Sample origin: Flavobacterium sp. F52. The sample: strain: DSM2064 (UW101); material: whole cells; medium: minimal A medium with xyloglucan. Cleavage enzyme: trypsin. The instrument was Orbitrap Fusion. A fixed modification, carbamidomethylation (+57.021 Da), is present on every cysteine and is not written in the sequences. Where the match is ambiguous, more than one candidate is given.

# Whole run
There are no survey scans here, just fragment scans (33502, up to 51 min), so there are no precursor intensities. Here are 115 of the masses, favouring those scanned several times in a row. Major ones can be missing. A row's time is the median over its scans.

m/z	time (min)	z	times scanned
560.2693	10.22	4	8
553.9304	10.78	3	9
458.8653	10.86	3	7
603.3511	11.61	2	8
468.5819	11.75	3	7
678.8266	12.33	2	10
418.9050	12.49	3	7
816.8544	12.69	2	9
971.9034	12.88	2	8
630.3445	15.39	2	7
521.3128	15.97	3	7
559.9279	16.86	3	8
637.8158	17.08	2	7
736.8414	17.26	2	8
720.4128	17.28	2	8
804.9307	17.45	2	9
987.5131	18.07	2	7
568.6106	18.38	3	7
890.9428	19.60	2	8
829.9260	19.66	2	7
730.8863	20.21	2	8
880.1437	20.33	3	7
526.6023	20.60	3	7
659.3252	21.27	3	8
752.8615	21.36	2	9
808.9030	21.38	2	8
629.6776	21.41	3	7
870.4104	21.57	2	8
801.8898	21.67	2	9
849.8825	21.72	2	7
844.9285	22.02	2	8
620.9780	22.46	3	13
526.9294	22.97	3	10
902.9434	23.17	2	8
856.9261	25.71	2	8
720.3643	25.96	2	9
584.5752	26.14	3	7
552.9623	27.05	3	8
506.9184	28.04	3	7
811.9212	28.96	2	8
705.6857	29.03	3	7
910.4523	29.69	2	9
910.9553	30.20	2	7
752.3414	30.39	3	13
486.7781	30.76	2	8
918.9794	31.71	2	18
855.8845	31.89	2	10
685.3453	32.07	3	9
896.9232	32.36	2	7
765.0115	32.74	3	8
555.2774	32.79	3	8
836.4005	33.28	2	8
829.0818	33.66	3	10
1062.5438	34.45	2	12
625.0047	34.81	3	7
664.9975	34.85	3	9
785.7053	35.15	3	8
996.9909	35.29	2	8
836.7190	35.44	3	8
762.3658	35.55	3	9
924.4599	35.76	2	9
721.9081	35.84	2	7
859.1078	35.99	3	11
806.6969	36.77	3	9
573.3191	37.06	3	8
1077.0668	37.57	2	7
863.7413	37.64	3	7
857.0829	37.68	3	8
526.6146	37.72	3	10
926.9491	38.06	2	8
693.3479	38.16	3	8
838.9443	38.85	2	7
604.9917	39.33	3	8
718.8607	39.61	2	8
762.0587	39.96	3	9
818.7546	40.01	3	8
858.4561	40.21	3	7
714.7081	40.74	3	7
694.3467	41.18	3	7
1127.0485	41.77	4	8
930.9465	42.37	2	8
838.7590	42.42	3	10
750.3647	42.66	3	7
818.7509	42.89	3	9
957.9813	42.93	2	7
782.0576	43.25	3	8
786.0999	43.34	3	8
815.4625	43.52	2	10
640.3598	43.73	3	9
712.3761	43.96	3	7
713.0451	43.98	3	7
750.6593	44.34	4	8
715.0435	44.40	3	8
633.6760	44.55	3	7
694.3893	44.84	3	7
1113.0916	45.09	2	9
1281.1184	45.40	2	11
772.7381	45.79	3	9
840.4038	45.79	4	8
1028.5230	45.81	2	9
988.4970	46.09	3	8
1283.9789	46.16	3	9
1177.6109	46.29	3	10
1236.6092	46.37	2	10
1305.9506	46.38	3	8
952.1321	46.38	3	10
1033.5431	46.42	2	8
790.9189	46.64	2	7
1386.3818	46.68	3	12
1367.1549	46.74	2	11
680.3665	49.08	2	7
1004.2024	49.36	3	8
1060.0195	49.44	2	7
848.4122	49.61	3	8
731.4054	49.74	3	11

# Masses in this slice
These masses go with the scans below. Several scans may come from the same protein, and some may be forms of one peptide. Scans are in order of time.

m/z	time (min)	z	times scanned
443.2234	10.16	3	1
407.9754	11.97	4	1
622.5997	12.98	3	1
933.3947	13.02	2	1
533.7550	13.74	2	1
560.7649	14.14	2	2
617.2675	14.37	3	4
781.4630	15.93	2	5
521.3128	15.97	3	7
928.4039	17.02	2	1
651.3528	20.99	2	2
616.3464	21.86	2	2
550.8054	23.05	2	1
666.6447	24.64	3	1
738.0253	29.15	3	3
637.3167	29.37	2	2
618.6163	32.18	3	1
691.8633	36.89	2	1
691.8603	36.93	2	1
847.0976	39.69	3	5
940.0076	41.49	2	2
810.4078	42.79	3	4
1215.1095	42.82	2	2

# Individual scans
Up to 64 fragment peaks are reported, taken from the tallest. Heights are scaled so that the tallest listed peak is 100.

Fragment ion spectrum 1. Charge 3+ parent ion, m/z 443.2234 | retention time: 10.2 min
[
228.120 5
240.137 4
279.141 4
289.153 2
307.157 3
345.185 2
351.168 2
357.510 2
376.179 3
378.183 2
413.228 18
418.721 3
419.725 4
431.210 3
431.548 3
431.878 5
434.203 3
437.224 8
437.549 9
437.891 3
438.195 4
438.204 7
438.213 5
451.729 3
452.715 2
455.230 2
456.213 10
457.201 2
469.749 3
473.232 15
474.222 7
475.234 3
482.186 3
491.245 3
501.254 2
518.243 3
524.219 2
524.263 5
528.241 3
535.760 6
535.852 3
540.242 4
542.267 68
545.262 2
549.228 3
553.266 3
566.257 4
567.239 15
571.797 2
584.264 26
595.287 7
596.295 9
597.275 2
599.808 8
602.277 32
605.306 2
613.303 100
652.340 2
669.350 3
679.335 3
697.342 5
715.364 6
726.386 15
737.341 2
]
Interpretation: EKDTQIAETHR (0.99)
Peak annotations: y(3) = 413.228 | y(4) = 542.267 | y(5) = 613.303 | y(5)²⁺ = 307.157 | y(6) = 726.386 | y(9)²⁺ = 535.760 | y(9)³⁺ = 357.510 | y(10)²⁺ = 599.808 | b(4) = 474.222 | b(5) = 602.277 | b(6) = 715.364 | y(4)-H2O = 524.263 | y(5)-H2O = 595.287 | y(7)-H2O²⁺ = 418.721 | b(2)-H2O = 240.137 | b(4)-H2O = 456.213 | b(4)-NH3 = 457.201 | b(5)-H2O = 584.264 | b(6)-H2O = 697.342 | p-H2O³⁺ = 437.224 | p-NH3³⁺ = 437.549 | internal KDTQ = 473.232

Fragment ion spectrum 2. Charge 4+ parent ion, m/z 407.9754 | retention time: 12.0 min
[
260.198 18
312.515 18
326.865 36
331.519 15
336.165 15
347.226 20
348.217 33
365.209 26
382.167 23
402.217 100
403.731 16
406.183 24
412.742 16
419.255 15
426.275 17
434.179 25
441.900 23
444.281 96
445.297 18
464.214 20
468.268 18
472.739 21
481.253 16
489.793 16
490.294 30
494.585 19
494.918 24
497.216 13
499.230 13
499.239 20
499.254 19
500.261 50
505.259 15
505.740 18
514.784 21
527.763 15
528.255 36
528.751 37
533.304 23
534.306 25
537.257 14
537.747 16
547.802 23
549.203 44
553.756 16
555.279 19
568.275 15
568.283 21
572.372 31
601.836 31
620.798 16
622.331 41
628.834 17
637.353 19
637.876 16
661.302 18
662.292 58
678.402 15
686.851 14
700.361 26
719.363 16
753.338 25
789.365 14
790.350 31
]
Interpretation: IQNAHDLQHKPSIK (0.99)
Source protein: Cytochrome C oxidase Cbb3 (SAMN02927916_1394, A0ABY0LHQ3, Flavobacterium anhuiense)
Peak annotations: y(2) = 260.198 | y(3) = 347.226 | y(4) = 444.281 | y(5) = 572.372 | y(7)²⁺ = 419.255 | y(9)²⁺ = 533.304 | y(10)²⁺ = 601.836 | y(11)²⁺ = 637.353 | y(4)-H2O = 426.275 | y(11)-NH3²⁺ = 628.834 | b(6)-H2O = 661.302 | b(6)-NH3 = 662.292

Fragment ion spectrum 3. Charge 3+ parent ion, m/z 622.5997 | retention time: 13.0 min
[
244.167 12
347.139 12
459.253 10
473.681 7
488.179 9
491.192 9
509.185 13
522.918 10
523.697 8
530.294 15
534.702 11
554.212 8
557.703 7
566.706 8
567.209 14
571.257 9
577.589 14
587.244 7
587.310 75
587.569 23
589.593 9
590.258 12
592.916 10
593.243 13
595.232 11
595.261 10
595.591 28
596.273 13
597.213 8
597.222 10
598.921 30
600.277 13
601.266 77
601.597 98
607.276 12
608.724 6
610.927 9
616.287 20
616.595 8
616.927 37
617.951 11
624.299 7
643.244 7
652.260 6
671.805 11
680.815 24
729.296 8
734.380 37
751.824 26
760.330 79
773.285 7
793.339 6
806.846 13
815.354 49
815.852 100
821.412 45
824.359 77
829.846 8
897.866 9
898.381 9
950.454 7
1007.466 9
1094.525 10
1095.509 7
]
Interpretation: AM(ox)QCQHSGESFGANTPK (0.99)
Peak annotations: y(2) = 244.167 | y(4) = 459.253 | y(5) = 530.294 | y(6) = 587.310 | y(7) = 734.380 | y(8) = 821.412 | y(9) = 950.454 | y(10) = 1007.466 | y(11) = 1094.525 | y(12)²⁺ = 616.287 | y(14)²⁺ = 760.330 | y(15)²⁺ = 824.359 | y(16)²⁺ = 897.866 | y(16)³⁺ = 598.921 | b(3) = 347.139 | b(10)²⁺ = 566.706 | y(12)-H2O²⁺ = 607.276 | y(13)-NH3²⁺ = 671.805 | y(14)-NH3²⁺ = 751.824 | y(15)-H2O²⁺ = 815.354 | y(15)-NH3²⁺ = 815.852 | b(10)-H2O²⁺ = 557.703 | p-CH4SO³⁺ = 601.266 | p-H2O³⁺ = 616.595 | p-NH3³⁺ = 616.927 | internal QCQH = 554.212 | p-CH4SO³⁺ 13C = 601.597

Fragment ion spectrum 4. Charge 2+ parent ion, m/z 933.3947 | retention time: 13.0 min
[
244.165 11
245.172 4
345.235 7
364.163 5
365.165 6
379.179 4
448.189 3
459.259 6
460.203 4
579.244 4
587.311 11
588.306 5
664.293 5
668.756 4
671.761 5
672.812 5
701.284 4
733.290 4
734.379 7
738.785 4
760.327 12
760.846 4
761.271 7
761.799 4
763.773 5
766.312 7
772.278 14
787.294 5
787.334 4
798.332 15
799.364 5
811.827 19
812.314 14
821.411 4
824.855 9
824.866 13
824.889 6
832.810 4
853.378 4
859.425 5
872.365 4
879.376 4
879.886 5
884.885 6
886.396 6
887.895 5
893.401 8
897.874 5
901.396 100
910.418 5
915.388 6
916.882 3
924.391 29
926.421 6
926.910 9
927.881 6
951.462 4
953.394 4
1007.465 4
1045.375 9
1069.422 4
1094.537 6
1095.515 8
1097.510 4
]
The same neutral mass as scan 3, at another charge and at about the same time. Recurring here: that scan's y(2), y(4), y(6), y(7), y(8), y(10), y(14)²⁺ and y(16)²⁺.
Interpretation: AM(ox)QCQHSGESFGANTPK (0.99)
Peak annotations: y(2) = 244.165 | y(4) = 459.259 | y(6) = 587.311 | y(7) = 734.379 | y(8) = 821.411 | y(10) = 1007.465 | y(14)²⁺ = 760.327 | y(16)²⁺ = 897.874 | b(6) = 772.278 | b(9) = 1045.375 | b(12)²⁺ = 668.756 | b(15)²⁺ = 811.827 | p-CH4SO²⁺ = 901.396 | p-H2O²⁺ = 924.391

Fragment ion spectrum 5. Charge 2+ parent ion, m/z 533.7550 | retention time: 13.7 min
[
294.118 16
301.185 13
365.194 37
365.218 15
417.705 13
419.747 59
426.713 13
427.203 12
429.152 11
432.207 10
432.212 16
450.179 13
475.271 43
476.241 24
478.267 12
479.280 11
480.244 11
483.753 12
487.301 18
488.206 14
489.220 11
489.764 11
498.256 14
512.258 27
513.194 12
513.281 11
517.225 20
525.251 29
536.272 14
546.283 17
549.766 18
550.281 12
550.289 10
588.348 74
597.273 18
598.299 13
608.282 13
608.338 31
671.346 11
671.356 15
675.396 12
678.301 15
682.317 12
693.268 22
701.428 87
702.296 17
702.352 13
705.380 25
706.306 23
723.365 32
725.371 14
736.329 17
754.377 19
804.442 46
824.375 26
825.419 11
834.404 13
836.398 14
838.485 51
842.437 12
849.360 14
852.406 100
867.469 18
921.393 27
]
Interpretation: DVEDKDFAK (0.99)
Source protein: Transcription termination factor-like protein (NU08_2423, A0A444VY27, Flavobacterium anhuiense)
Peak annotations: y(3) = 365.218 | y(4) = 480.244 | y(5) = 608.338 | y(6) = 723.365 | y(7) = 852.406 | y(7)²⁺ = 426.713 | y(8)²⁺ = 476.241 | b(6) = 702.296 | b(7) = 849.360 | y(7)-H2O = 834.404 | y(7)-H2O²⁺ = 417.705

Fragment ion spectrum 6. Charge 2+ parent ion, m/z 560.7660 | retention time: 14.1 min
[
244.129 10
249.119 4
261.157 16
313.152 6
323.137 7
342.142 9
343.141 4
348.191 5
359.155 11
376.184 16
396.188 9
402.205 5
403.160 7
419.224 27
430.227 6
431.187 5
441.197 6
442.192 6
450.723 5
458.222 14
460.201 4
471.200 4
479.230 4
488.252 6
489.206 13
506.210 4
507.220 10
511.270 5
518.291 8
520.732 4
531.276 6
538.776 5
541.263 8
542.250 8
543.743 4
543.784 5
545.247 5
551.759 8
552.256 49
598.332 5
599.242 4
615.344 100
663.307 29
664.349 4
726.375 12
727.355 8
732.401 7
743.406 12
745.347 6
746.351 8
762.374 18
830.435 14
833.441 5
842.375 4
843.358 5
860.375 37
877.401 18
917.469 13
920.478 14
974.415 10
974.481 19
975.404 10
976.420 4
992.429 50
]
Interpretation: KDDVTWDNK (0.99)
Peak annotations: y(2) = 261.157 | y(3) = 376.184 | y(5) = 663.307 | y(6) = 762.374 | y(7) = 877.401 | y(8) = 992.429 | b(2) = 244.129 | b(3) = 359.155 | b(4) = 458.222 | b(6) = 745.347 | b(7) = 860.375 | b(8) = 974.415 | y(8)-NH3 = 975.404 | b(4)-NH3 = 441.197 | b(5)-H2O = 541.263 | b(5)-NH3 = 542.250 | b(7)-NH3 = 843.358 | a(4) = 430.227 | p-H2O²⁺ = 551.759 | p-NH3²⁺ = 552.256 | internal TWD = 403.160

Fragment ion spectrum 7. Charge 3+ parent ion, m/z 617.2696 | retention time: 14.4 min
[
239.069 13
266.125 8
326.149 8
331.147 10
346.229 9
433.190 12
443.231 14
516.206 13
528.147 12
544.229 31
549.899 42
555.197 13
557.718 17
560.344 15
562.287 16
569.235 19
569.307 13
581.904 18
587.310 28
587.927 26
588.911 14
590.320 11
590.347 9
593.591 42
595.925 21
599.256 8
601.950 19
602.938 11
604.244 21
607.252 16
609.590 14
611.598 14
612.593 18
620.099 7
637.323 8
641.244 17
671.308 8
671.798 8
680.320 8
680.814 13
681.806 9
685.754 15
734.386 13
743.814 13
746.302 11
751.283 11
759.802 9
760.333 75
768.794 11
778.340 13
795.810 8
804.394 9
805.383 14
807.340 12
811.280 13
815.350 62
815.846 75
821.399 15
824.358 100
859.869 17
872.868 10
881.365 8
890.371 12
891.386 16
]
Compared with scan 4, the neutral mass is about 15.99 Da lighter. The peaks in common include scan 4's y(6), y(7), y(8) and y(14)²⁺.
Interpretation: AMQCQHSGESFGANTPK (0.90)
Peak annotations: y(6) = 587.310 | y(7) = 734.386 | y(8) = 821.399 | y(13)²⁺ = 680.320 | y(14)²⁺ = 760.333 | y(15)²⁺ = 824.358 | y(16)³⁺ = 593.591 | b(3) = 331.147 | y(6)-H2O = 569.307 | y(8)-NH3 = 804.394 | y(13)-H2O²⁺ = 671.308 | y(13)-NH3²⁺ = 671.798 | y(15)-H2O²⁺ = 815.350 | y(15)-NH3²⁺ = 815.846 | y(16)-NH3²⁺ = 881.365 | p-NH3³⁺ = 611.598

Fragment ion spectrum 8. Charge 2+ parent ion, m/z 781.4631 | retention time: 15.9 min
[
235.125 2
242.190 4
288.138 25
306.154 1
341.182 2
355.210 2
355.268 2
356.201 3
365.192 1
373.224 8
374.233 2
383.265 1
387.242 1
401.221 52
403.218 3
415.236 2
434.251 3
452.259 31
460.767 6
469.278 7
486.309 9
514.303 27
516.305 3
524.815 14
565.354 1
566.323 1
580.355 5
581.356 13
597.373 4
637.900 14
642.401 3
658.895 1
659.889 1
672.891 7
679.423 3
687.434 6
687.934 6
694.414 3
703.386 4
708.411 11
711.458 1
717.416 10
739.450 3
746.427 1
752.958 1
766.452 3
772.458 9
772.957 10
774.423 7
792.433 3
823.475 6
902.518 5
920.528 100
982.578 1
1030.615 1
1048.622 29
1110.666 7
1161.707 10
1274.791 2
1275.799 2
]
Interpretation: GMVIIKPGSVKPHAK (0.99)
Peak annotations: y(3) = 355.210 | y(4) = 452.259 | y(5) = 580.355 | y(6) = 679.423 | y(7) = 766.452 | y(8) = 823.475 | y(9) = 920.528 | y(9)²⁺ = 460.767 | y(10) = 1048.622 | y(10)²⁺ = 524.815 | y(11) = 1161.707 | y(11)²⁺ = 581.356 | y(12) = 1274.791 | y(12)²⁺ = 637.900 | y(13)²⁺ = 687.434 | y(14)²⁺ = 752.958 | b(3) = 288.138 | b(4) = 401.221 | b(5) = 514.303 | b(6) = 642.401 | b(7) = 739.450 | b(10) = 982.578 | b(11) = 1110.666 | b(13)²⁺ = 672.891 | b(14)²⁺ = 708.411 | y(4)-H2O = 434.251 | y(9)-H2O = 902.518 | y(10)-H2O = 1030.615 | y(10)-NH3²⁺ = 516.305 | a(4) = 373.224 | a(5) = 486.309 | a(7) = 711.458 | p-H2O²⁺ = 772.458 | p-NH3²⁺ = 772.957 | internal PHA = 306.154 | internal PGSV = 341.182 | internal IIK = 355.268 | internal PGSVK = 469.278 | y(13)²⁺ 13C = 687.934 | y(12) 13C = 1275.799

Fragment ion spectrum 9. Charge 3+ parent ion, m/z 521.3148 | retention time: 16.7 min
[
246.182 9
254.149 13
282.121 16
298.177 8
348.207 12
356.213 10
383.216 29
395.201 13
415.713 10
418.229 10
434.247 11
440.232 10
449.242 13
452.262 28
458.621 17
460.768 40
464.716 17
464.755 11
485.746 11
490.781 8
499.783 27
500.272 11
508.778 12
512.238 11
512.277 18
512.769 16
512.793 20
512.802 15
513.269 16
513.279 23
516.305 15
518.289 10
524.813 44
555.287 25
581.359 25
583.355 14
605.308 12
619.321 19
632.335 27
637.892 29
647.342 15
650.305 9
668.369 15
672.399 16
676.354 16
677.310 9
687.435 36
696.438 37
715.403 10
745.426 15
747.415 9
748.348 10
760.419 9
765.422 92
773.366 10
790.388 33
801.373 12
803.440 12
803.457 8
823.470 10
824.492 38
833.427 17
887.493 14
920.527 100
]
Same neutral mass as scan 8, at another charge. Shared peaks include scan 8's y(4), y(8), y(9), y(9)²⁺, y(10)²⁺, y(11)²⁺, y(12)²⁺ and y(13)²⁺.
Interpretation: GMVIIKPGSVKPHAK (0.90)
Peak annotations: y(4) = 452.262 | y(8) = 823.470 | y(9) = 920.527 | y(9)²⁺ = 460.768 | y(10)²⁺ = 524.813 | y(11)²⁺ = 581.359 | y(12)²⁺ = 637.892 | y(13)²⁺ = 687.435 | y(13)³⁺ = 458.621 | y(4)-H2O = 434.247 | y(10)-NH3²⁺ = 516.305 | b(4)-H2O = 383.216

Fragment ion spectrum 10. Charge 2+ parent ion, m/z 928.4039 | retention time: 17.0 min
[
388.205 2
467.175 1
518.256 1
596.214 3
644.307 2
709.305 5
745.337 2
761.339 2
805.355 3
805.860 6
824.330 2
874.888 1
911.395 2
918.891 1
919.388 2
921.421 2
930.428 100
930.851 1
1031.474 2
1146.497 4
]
Interpretation: YSDTEIDGGGVNEQNEK picked at isotope +1 (0.90)
Source protein: TonB-dependent Receptor Plug Domain protein (BB050_02337, A0AAC9D0M6, Flavobacterium anhuiense)
Peak annotations: y(4) = 518.256 | y(6) = 761.339 | y(10) = 1031.474 | y(11) = 1146.497 | y(14)²⁺ = 745.337 | b(4) = 467.175 | b(5) = 596.214 | b(6) = 709.305 | b(7) = 824.330 | p-H2O²⁺ = 918.891 | p-NH3²⁺ = 919.388

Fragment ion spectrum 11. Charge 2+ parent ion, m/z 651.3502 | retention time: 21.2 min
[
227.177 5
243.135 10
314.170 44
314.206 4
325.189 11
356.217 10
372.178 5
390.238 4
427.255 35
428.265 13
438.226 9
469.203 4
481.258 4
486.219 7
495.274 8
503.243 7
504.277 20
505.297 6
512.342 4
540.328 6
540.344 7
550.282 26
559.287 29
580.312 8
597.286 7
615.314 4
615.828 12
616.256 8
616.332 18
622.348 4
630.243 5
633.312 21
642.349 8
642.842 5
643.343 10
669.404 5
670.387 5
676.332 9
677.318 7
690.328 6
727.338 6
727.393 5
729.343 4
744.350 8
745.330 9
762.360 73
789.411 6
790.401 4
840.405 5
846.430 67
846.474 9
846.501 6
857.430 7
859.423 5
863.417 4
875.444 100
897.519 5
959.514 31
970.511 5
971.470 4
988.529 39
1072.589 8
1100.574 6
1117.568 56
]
Interpretation: AIEILEENKDK (0.99)
Peak annotations: y(3) = 390.238 | y(4) = 504.277 | y(5) = 633.312 | y(6) = 762.360 | y(7) = 875.444 | y(7)²⁺ = 438.226 | y(8) = 988.529 | y(9) = 1117.568 | y(9)²⁺ = 559.287 | y(10)²⁺ = 615.828 | b(3) = 314.170 | b(4) = 427.255 | b(5) = 540.344 | y(5)-H2O = 615.314 | y(6)-H2O = 744.350 | y(6)-NH3 = 745.330 | y(7)-H2O = 857.430 | y(8)-H2O = 970.511 | y(9)-H2O²⁺ = 550.282 | a(5) = 512.342 | p-H2O²⁺ = 642.349 | p-NH3²⁺ = 642.842 | internal IL = 227.177 | internal IE = 243.135 | internal IEI = 356.217 | internal LEE = 372.178 | internal LEEN = 486.219 | y(10)²⁺ 13C = 616.332

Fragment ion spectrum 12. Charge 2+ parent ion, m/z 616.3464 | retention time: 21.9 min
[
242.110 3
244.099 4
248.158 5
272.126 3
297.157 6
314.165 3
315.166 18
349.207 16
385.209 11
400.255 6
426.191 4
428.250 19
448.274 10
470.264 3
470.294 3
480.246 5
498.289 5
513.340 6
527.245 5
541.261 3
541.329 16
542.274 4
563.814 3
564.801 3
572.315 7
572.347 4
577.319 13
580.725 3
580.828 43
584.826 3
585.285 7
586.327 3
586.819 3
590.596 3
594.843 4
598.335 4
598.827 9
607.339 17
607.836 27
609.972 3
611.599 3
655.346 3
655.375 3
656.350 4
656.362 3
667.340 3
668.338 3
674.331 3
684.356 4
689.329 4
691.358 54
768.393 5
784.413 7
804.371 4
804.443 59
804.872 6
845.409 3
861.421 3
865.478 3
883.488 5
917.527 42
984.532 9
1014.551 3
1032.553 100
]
Interpretation: AKDLLNEVTTK (0.99)
Peak annotations: y(2) = 248.158 | y(3) = 349.207 | y(4) = 448.274 | y(5) = 577.319 | y(6) = 691.358 | y(7) = 804.443 | y(8) = 917.527 | y(9) = 1032.553 | y(10)²⁺ = 580.828 | b(3) = 315.166 | b(4) = 428.250 | b(5) = 541.329 | b(6) = 655.375 | b(7) = 784.413 | b(8) = 883.488 | b(9) = 984.532 | y(6)-NH3 = 674.331 | y(9)-H2O = 1014.551 | y(10)-NH3²⁺ = 572.315 | b(3)-H2O = 297.157 | b(8)-H2O = 865.478 | a(4) = 400.255 | a(5) = 513.340 | p-H2O²⁺ = 607.339 | p-NH3²⁺ = 607.836 | internal KDLL = 470.294

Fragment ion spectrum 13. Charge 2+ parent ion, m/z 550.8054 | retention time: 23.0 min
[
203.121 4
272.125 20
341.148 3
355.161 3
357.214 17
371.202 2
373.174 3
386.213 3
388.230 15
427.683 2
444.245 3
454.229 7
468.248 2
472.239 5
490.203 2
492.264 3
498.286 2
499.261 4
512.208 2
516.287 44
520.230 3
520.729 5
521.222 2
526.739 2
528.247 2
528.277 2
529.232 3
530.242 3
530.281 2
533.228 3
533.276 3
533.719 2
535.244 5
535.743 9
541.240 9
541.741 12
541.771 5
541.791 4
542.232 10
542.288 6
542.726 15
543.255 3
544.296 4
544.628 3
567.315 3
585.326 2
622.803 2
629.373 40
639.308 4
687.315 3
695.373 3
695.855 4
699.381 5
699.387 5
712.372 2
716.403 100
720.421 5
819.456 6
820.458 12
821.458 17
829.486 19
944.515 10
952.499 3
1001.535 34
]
Interpretation: VGDLSIQGGVR (0.99)
Peak annotations: y(4) = 388.230 | y(5) = 516.287 | y(6) = 629.373 | y(7) = 716.403 | y(8) = 829.486 | y(9) = 944.515 | y(10) = 1001.535 | b(3) = 272.125 | b(5) = 472.239 | b(6) = 585.326 | y(4)-NH3 = 371.202 | y(5)-NH3 = 499.261 | y(7)-NH3 = 699.381 | y(10)-H2O²⁺ = 492.264 | b(5)-H2O = 454.229 | b(6)-H2O = 567.315 | b(7)-H2O = 695.373 | a(5) = 444.245 | p-NH3²⁺ = 542.288 | internal GDLS = 373.174

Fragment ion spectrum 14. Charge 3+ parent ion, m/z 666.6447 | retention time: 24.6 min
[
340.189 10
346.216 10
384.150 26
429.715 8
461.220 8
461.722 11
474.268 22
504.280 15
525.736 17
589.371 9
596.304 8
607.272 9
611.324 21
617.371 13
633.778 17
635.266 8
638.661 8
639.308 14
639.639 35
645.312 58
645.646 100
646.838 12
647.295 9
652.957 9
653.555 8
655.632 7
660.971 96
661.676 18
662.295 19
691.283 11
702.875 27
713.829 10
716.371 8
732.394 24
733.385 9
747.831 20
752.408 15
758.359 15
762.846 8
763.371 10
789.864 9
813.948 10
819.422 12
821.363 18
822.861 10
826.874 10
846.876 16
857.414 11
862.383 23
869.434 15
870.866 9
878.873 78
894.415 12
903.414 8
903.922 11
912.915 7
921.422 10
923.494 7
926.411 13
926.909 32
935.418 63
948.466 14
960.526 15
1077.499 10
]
Interpretation: KLDFIDSEEYM(ox)HQAQK (0.99)
Source protein: Adenylosuccinate synthetase (purA, A0A444VXY7, Flavobacterium anhuiense)
Peak annotations: y(4) = 474.268 | y(5) = 611.324 | y(6) = 758.359 | y(7) = 921.422 | y(7)²⁺ = 461.220 | y(8)²⁺ = 525.736 | y(10)²⁺ = 633.778 | y(11)²⁺ = 691.283 | y(12)²⁺ = 747.831 | y(13)²⁺ = 821.363 | y(14)²⁺ = 878.873 | y(15)²⁺ = 935.418 | b(4) = 504.280 | b(5) = 617.371 | b(6) = 732.394 | b(7) = 819.422 | b(8) = 948.466 | b(9) = 1077.499 | b(12)²⁺ = 762.846 | b(13)²⁺ = 826.874 | b(14)²⁺ = 862.383 | b(15)²⁺ = 926.411 | y(14)-CH4SO²⁺ = 846.876 | y(15)-CH4SO²⁺ = 903.414 | y(15)-NH3²⁺ = 926.909 | b(3)-NH3 = 340.189 | a(5) = 589.371 | p-CH4SO³⁺ = 645.312 | p-NH3³⁺ = 660.971 | p-CH4SO³⁺ 13C = 645.646 | y(15)-CH4SO²⁺ 13C = 903.922

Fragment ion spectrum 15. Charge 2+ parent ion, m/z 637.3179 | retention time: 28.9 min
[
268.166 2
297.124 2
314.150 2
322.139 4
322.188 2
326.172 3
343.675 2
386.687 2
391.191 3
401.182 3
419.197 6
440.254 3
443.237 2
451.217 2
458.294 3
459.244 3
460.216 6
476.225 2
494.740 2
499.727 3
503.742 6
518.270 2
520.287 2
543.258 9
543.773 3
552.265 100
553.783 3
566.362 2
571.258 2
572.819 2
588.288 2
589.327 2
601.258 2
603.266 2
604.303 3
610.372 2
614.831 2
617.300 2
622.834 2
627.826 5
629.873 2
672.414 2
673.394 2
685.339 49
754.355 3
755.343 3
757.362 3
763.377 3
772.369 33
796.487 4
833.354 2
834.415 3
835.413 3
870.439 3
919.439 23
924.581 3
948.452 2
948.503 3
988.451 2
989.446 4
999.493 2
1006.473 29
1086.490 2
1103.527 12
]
Interpretation: GIPSFSPEHFR (0.99)
Source protein: Peptide chain release factor 3 (prfC, A0ABY0M6B8, Flavobacterium anhuiense)
Peak annotations: y(2) = 322.188 | y(3) = 459.244 | y(4) = 588.288 | y(5) = 685.339 | y(6) = 772.369 | y(6)²⁺ = 386.687 | y(7) = 919.439 | y(7)²⁺ = 460.216 | y(8) = 1006.473 | y(8)²⁺ = 503.742 | y(9) = 1103.527 | y(9)²⁺ = 552.265 | b(3) = 268.166 | y(4)-NH3 = 571.258 | y(6)-H2O = 754.355 | y(6)-NH3 = 755.343 | y(7)-H2O²⁺ = 451.217 | y(8)-H2O = 988.451 | y(8)-NH3 = 989.446 | y(8)-H2O²⁺ = 494.740 | y(9)-NH3 = 1086.490 | y(9)-H2O²⁺ = 543.258 | internal SFS = 322.139

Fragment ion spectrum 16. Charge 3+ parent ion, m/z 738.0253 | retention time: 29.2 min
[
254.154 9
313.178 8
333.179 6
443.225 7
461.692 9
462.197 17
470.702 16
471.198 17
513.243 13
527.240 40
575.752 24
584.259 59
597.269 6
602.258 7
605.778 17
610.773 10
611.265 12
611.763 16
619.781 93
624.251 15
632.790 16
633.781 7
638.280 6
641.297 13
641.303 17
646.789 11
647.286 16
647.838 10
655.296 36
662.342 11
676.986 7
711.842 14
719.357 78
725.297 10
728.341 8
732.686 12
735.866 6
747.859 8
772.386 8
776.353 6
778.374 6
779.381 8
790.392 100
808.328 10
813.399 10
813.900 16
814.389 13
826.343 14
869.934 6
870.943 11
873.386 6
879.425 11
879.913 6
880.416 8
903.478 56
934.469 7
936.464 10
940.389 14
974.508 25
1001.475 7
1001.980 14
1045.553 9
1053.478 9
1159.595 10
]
Interpretation: HHN(deam)AYTTNLNAAIAGTDLEGK (0.90)
Source protein: Superoxide dismutase (NU08_0729, A0A444W2F7, Flavobacterium anhuiense)
Peak annotations: y(3) = 333.179 | y(6) = 662.342 | y(7) = 719.357 | y(8) = 790.392 | y(9) = 903.478 | y(10) = 974.508 | y(11) = 1045.553 | y(12) = 1159.595 | b(5) = 624.251 | b(6) = 725.297 | b(7) = 826.343 | b(8) = 940.389 | b(8)²⁺ = 470.702 | b(9) = 1053.478 | b(9)²⁺ = 527.240 | b(10)²⁺ = 584.259 | b(11)²⁺ = 619.781 | b(12)²⁺ = 655.296 | b(13)²⁺ = 711.842 | y(8)-H2O = 772.386 | y(15)-NH3²⁺ = 735.866 | b(7)-H2O = 808.328 | b(8)-H2O²⁺ = 461.692 | b(10)-NH3²⁺ = 575.752 | b(11)-H2O²⁺ = 610.773 | b(11)-NH3²⁺ = 611.265 | b(12)-NH3²⁺ = 646.789 | internal TNLN = 443.225 | b(11)-NH3²⁺ 13C = 611.763 | b(12)-NH3²⁺ 13C = 647.286

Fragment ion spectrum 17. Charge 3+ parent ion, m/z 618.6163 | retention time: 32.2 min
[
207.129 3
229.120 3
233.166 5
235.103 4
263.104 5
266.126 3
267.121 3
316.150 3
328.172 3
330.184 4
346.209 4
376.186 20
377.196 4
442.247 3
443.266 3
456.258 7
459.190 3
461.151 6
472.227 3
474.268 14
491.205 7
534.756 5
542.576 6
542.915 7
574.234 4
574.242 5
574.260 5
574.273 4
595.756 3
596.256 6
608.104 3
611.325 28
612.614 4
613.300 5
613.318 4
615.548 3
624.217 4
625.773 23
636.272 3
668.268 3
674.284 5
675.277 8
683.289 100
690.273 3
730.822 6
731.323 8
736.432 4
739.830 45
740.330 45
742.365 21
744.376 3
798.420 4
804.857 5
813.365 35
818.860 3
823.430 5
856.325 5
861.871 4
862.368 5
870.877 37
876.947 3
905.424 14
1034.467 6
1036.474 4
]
Interpretation: LDFIDSEEYMHQAQK (0.99)
Source protein: Adenylosuccinate synthetase (purA, A0A444VXY7, Flavobacterium anhuiense)
Peak annotations: y(3) = 346.209 | y(4) = 474.268 | y(5) = 611.325 | y(6) = 742.365 | y(7) = 905.424 | y(8) = 1034.467 | y(10)²⁺ = 625.773 | y(11)²⁺ = 683.289 | y(12)²⁺ = 739.830 | y(13)²⁺ = 813.365 | y(13)³⁺ = 542.576 | y(14)²⁺ = 870.877 | b(2) = 229.120 | b(3) = 376.186 | y(4)-H2O = 456.258 | y(11)-H2O²⁺ = 674.284 | y(12)-H2O²⁺ = 730.822 | y(12)-NH3²⁺ = 731.323 | y(13)-NH3²⁺ = 804.857 | y(14)-H2O²⁺ = 861.871 | y(14)-NH3²⁺ = 862.368 | p-H2O³⁺ = 612.614 | internal DF = 263.104 | internal HQ = 266.126 | internal IDS = 316.150 | internal DSEE = 461.151 | y(13)³⁺ 13C = 542.915 | y(12)²⁺ 13C = 740.330

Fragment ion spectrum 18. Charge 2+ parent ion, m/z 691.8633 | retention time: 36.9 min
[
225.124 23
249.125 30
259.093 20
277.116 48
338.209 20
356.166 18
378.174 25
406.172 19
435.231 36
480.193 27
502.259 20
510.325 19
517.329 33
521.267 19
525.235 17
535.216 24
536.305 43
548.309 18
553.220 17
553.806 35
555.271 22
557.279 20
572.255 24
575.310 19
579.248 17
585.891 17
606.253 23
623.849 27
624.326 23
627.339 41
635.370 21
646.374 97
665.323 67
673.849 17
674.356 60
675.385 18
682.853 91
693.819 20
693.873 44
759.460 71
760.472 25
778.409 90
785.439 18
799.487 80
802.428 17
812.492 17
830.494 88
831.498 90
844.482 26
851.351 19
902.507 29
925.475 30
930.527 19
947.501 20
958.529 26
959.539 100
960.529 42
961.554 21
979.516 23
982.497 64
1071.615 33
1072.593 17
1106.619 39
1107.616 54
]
Interpretation: EFFEAIEELKK (0.99)
Source protein: Adenylosuccinate synthetase (purA, A0A444VXY7, Flavobacterium anhuiense)
Peak annotations: y(4) = 517.329 | y(5) = 646.374 | y(6) = 759.460 | y(7) = 830.494 | y(8) = 959.539 | y(9) = 1106.619 | y(9)²⁺ = 553.806 | y(10)²⁺ = 627.339 | b(2) = 277.116 | b(4) = 553.220 | y(7)-H2O = 812.492 | b(3)-H2O = 406.172 | b(4)-H2O = 535.216 | b(5)-H2O = 606.253 | a(2) = 249.125 | a(4) = 525.235 | p-H2O²⁺ = 682.853 | y(7) 13C = 831.498

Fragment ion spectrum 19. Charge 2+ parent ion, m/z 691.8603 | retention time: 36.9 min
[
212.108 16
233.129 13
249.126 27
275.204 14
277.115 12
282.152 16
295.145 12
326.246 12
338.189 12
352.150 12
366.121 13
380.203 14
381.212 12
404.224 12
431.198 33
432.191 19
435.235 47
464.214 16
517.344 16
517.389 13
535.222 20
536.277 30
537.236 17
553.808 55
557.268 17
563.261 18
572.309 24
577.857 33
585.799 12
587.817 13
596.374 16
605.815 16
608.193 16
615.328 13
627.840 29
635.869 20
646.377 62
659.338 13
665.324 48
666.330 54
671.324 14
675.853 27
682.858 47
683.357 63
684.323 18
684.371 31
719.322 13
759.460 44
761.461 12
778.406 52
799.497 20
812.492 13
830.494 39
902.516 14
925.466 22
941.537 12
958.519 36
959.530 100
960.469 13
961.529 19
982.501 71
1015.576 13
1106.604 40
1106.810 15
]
The same precursor as scan 18 and at about the same time. Recurring here: scan 18's b(2), y(5), y(6), y(7), y(8), y(9) and y(9)²⁺.
Interpretation: EFFEAIEELKK (0.99)
Source protein: Adenylosuccinate synthetase (purA, A0A444VXY7, Flavobacterium anhuiense)
Peak annotations: y(2) = 275.204 | y(4) = 517.344 | y(5) = 646.377 | y(6) = 759.460 | y(7) = 830.494 | y(8) = 959.530 | y(9) = 1106.604 | y(9)²⁺ = 553.808 | b(2) = 277.115 | y(7)-H2O = 812.492 | y(8)-H2O = 941.537 | b(4)-H2O = 535.222 | a(2) = 249.126 | p-H2O²⁺ = 682.858 | p-NH3²⁺ = 683.357

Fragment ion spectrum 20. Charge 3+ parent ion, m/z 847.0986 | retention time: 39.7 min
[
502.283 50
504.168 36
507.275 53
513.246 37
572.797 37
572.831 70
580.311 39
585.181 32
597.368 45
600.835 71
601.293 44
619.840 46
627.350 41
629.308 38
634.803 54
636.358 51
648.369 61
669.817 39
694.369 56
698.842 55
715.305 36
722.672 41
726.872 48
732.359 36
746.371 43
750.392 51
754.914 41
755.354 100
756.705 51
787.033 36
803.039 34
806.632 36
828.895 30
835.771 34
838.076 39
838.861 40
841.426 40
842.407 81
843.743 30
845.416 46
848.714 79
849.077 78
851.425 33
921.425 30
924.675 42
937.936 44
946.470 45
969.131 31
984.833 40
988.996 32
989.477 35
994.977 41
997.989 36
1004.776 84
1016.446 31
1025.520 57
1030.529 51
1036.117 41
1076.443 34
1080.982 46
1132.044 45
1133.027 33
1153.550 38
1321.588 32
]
Interpretation: unknown

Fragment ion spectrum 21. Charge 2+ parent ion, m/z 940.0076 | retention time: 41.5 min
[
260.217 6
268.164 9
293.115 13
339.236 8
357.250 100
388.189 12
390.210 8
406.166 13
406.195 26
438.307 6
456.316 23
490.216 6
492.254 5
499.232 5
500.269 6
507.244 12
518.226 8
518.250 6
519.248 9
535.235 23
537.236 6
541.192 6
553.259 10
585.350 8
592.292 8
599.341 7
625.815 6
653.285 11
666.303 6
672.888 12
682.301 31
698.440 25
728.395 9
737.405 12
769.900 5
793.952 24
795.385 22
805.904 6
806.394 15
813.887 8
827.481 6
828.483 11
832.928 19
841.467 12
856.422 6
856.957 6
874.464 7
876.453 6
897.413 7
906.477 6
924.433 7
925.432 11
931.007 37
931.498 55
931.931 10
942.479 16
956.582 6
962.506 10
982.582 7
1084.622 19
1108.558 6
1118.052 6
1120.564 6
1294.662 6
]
Interpretation: EYIEFIEKEIEVPIK (0.99)
Source protein: Adenylosuccinate synthetase (purA, A0A444VXY7, Flavobacterium anhuiense)
Peak annotations: y(3) = 357.250 | y(4) = 456.316 | y(5) = 585.350 | y(6) = 698.440 | y(7) = 827.481 | y(9) = 1084.622 | y(11)²⁺ = 672.888 | y(12)²⁺ = 737.405 | y(13)²⁺ = 793.952 | b(2) = 293.115 | b(3) = 406.195 | b(4) = 535.235 | b(5) = 682.301 | b(6) = 795.385 | b(7) = 924.433 | b(10) = 1294.662 | y(3)-H2O = 339.236 | y(4)-H2O = 438.307 | y(12)-H2O²⁺ = 728.395 | b(3)-H2O = 388.189 | b(8)-NH3²⁺ = 518.250 | a(4) = 507.244 | p-H2O²⁺ = 931.007 | p-NH3²⁺ = 931.498 | internal IEKE = 500.269 | internal YIEF = 553.259

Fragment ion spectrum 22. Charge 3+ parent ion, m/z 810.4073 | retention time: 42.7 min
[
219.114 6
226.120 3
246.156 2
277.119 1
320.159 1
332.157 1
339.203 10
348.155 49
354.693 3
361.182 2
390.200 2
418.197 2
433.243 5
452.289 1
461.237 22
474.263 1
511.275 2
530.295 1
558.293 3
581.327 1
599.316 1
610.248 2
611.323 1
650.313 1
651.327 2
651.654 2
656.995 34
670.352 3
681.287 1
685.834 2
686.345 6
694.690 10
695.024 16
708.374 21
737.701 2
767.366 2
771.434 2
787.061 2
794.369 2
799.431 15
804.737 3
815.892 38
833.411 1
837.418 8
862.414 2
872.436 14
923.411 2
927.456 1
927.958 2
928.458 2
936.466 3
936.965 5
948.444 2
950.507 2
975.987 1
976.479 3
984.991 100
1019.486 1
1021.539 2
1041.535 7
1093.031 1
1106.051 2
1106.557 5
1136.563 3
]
Interpretation: AFELPQLPYAYDALEPHIDAR (0.99)
Source protein: Superoxide dismutase (NU08_0729, A0A444W2F7, Flavobacterium anhuiense)
Peak annotations: y(2) = 246.156 | y(3) = 361.182 | y(4) = 474.263 | y(5) = 611.323 | y(6) = 708.374 | y(6)²⁺ = 354.693 | y(7) = 837.418 | y(8) = 950.507 | y(9) = 1021.539 | y(9)²⁺ = 511.275 | y(10) = 1136.563 | y(11)²⁺ = 650.313 | y(12)²⁺ = 685.834 | y(13)²⁺ = 767.366 | y(14)²⁺ = 815.892 | y(15)²⁺ = 872.436 | y(16)²⁺ = 936.466 | y(17)²⁺ = 984.991 | y(18)²⁺ = 1041.535 | y(18)³⁺ = 694.690 | y(19)²⁺ = 1106.051 | y(19)³⁺ = 737.701 | b(2) = 219.114 | b(3) = 348.155 | b(4) = 461.237 | b(5) = 558.293 | b(6) = 686.345 | b(7) = 799.431 | y(16)-H2O²⁺ = 927.456 | y(16)-NH3²⁺ = 927.958 | y(17)-H2O²⁺ = 975.987 | y(17)-NH3²⁺ = 976.479 | a(3) = 320.159 | a(4) = 433.243 | a(5) = 530.295 | a(7) = 771.434 | p-NH3³⁺ = 804.737 | internal FE = 277.119 | internal PYA = 332.157 | internal LPQ = 339.203 | internal FEL = 390.200 | internal LPQL = 452.289 | internal PQLPY = 599.316 | internal PYAYD = 610.248 | internal PQLPYA = 670.352 | internal PYAYDA = 681.287 | y(18)³⁺ 13C = 695.024 | y(16)-NH3²⁺ 13C = 928.458 | y(16)²⁺ 13C = 936.965

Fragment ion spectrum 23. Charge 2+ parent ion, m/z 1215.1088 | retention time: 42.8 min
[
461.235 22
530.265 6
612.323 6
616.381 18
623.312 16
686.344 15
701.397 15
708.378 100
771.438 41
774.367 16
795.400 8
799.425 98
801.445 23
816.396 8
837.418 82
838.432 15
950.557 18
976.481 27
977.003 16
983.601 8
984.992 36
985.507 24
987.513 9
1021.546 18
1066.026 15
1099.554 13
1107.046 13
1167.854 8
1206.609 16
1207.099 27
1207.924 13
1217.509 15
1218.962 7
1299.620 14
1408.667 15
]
The same neutral mass as scan 22, in a different charge state and at about the same time. Shared peaks include scan 22's b(4), b(6), b(7), y(6), y(7), y(9) and y(17)²⁺.
Interpretation: AFELPQLPYAYDALEPHIDAR (0.90)
Source protein: Superoxide dismutase (NU08_0729, A0A444W2F7, Flavobacterium anhuiense)
Peak annotations: y(6) = 708.378 | y(7) = 837.418 | y(9) = 1021.546 | y(11) = 1299.620 | y(17)²⁺ = 984.992 | b(4) = 461.235 | b(6) = 686.344 | b(7) = 799.425 | b(12) = 1408.667 | y(17)-NH3²⁺ = 976.481 | a(7) = 771.438 | p-NH3²⁺ = 1206.609

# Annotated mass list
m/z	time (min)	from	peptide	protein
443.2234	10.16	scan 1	EKDTQIAETHR	-
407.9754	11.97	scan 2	IQNAHDLQHKPSIK	Cytochrome C oxidase Cbb3 (A0ABY0LHQ3)
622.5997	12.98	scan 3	AM(ox)QCQHSGESFGANTPK	-
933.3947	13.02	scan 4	AM(ox)QCQHSGESFGANTPK	-
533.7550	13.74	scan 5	DVEDKDFAK	Transcription termination factor-like protein (A0A444VY27)
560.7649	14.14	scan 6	KDDVTWDNK	-
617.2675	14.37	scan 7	AMQCQHSGESFGANTPK	-
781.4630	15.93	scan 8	GMVIIKPGSVKPHAK	-
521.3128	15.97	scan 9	GMVIIKPGSVKPHAK	-
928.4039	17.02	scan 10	YSDTEIDGGGVNEQNEK picked at isotope +1	TonB-dependent Receptor Plug Domain protein (A0AAC9D0M6)
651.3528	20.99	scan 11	AIEILEENKDK	-
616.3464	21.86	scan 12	AKDLLNEVTTK	-
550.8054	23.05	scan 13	VGDLSIQGGVR	-
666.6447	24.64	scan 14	KLDFIDSEEYM(ox)HQAQK	purA
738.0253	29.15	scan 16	HHN(deam)AYTTNLNAAIAGTDLEGK	Superoxide dismutase (A0A444W2F7)
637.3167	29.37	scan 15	GIPSFSPEHFR	prfC
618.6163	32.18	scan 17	LDFIDSEEYMHQAQK	purA
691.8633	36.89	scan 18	EFFEAIEELKK	purA
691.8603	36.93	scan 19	EFFEAIEELKK	purA
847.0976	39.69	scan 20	unassigned	-
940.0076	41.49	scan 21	EYIEFIEKEIEVPIK	purA
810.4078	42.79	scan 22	AFELPQLPYAYDALEPHIDAR	Superoxide dismutase (A0A444W2F7)
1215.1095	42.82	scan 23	AFELPQLPYAYDALEPHIDAR	Superoxide dismutase (A0A444W2F7)

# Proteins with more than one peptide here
- Scans 14, 17, 18, 19 and 21: 4 peptides of Adenylosuccinate synthetase (purA, A0A444VXY7, Flavobacterium anhuiense). These scans cover residues 188-213 and 395-409 of its 423 residues.
- Scans 16, 22 and 23: 2 peptides of Superoxide dismutase (NU08_0729, A0A444W2F7, Flavobacterium anhuiense). These scans cover residues 2-22 and 31-51 of its 203 residues.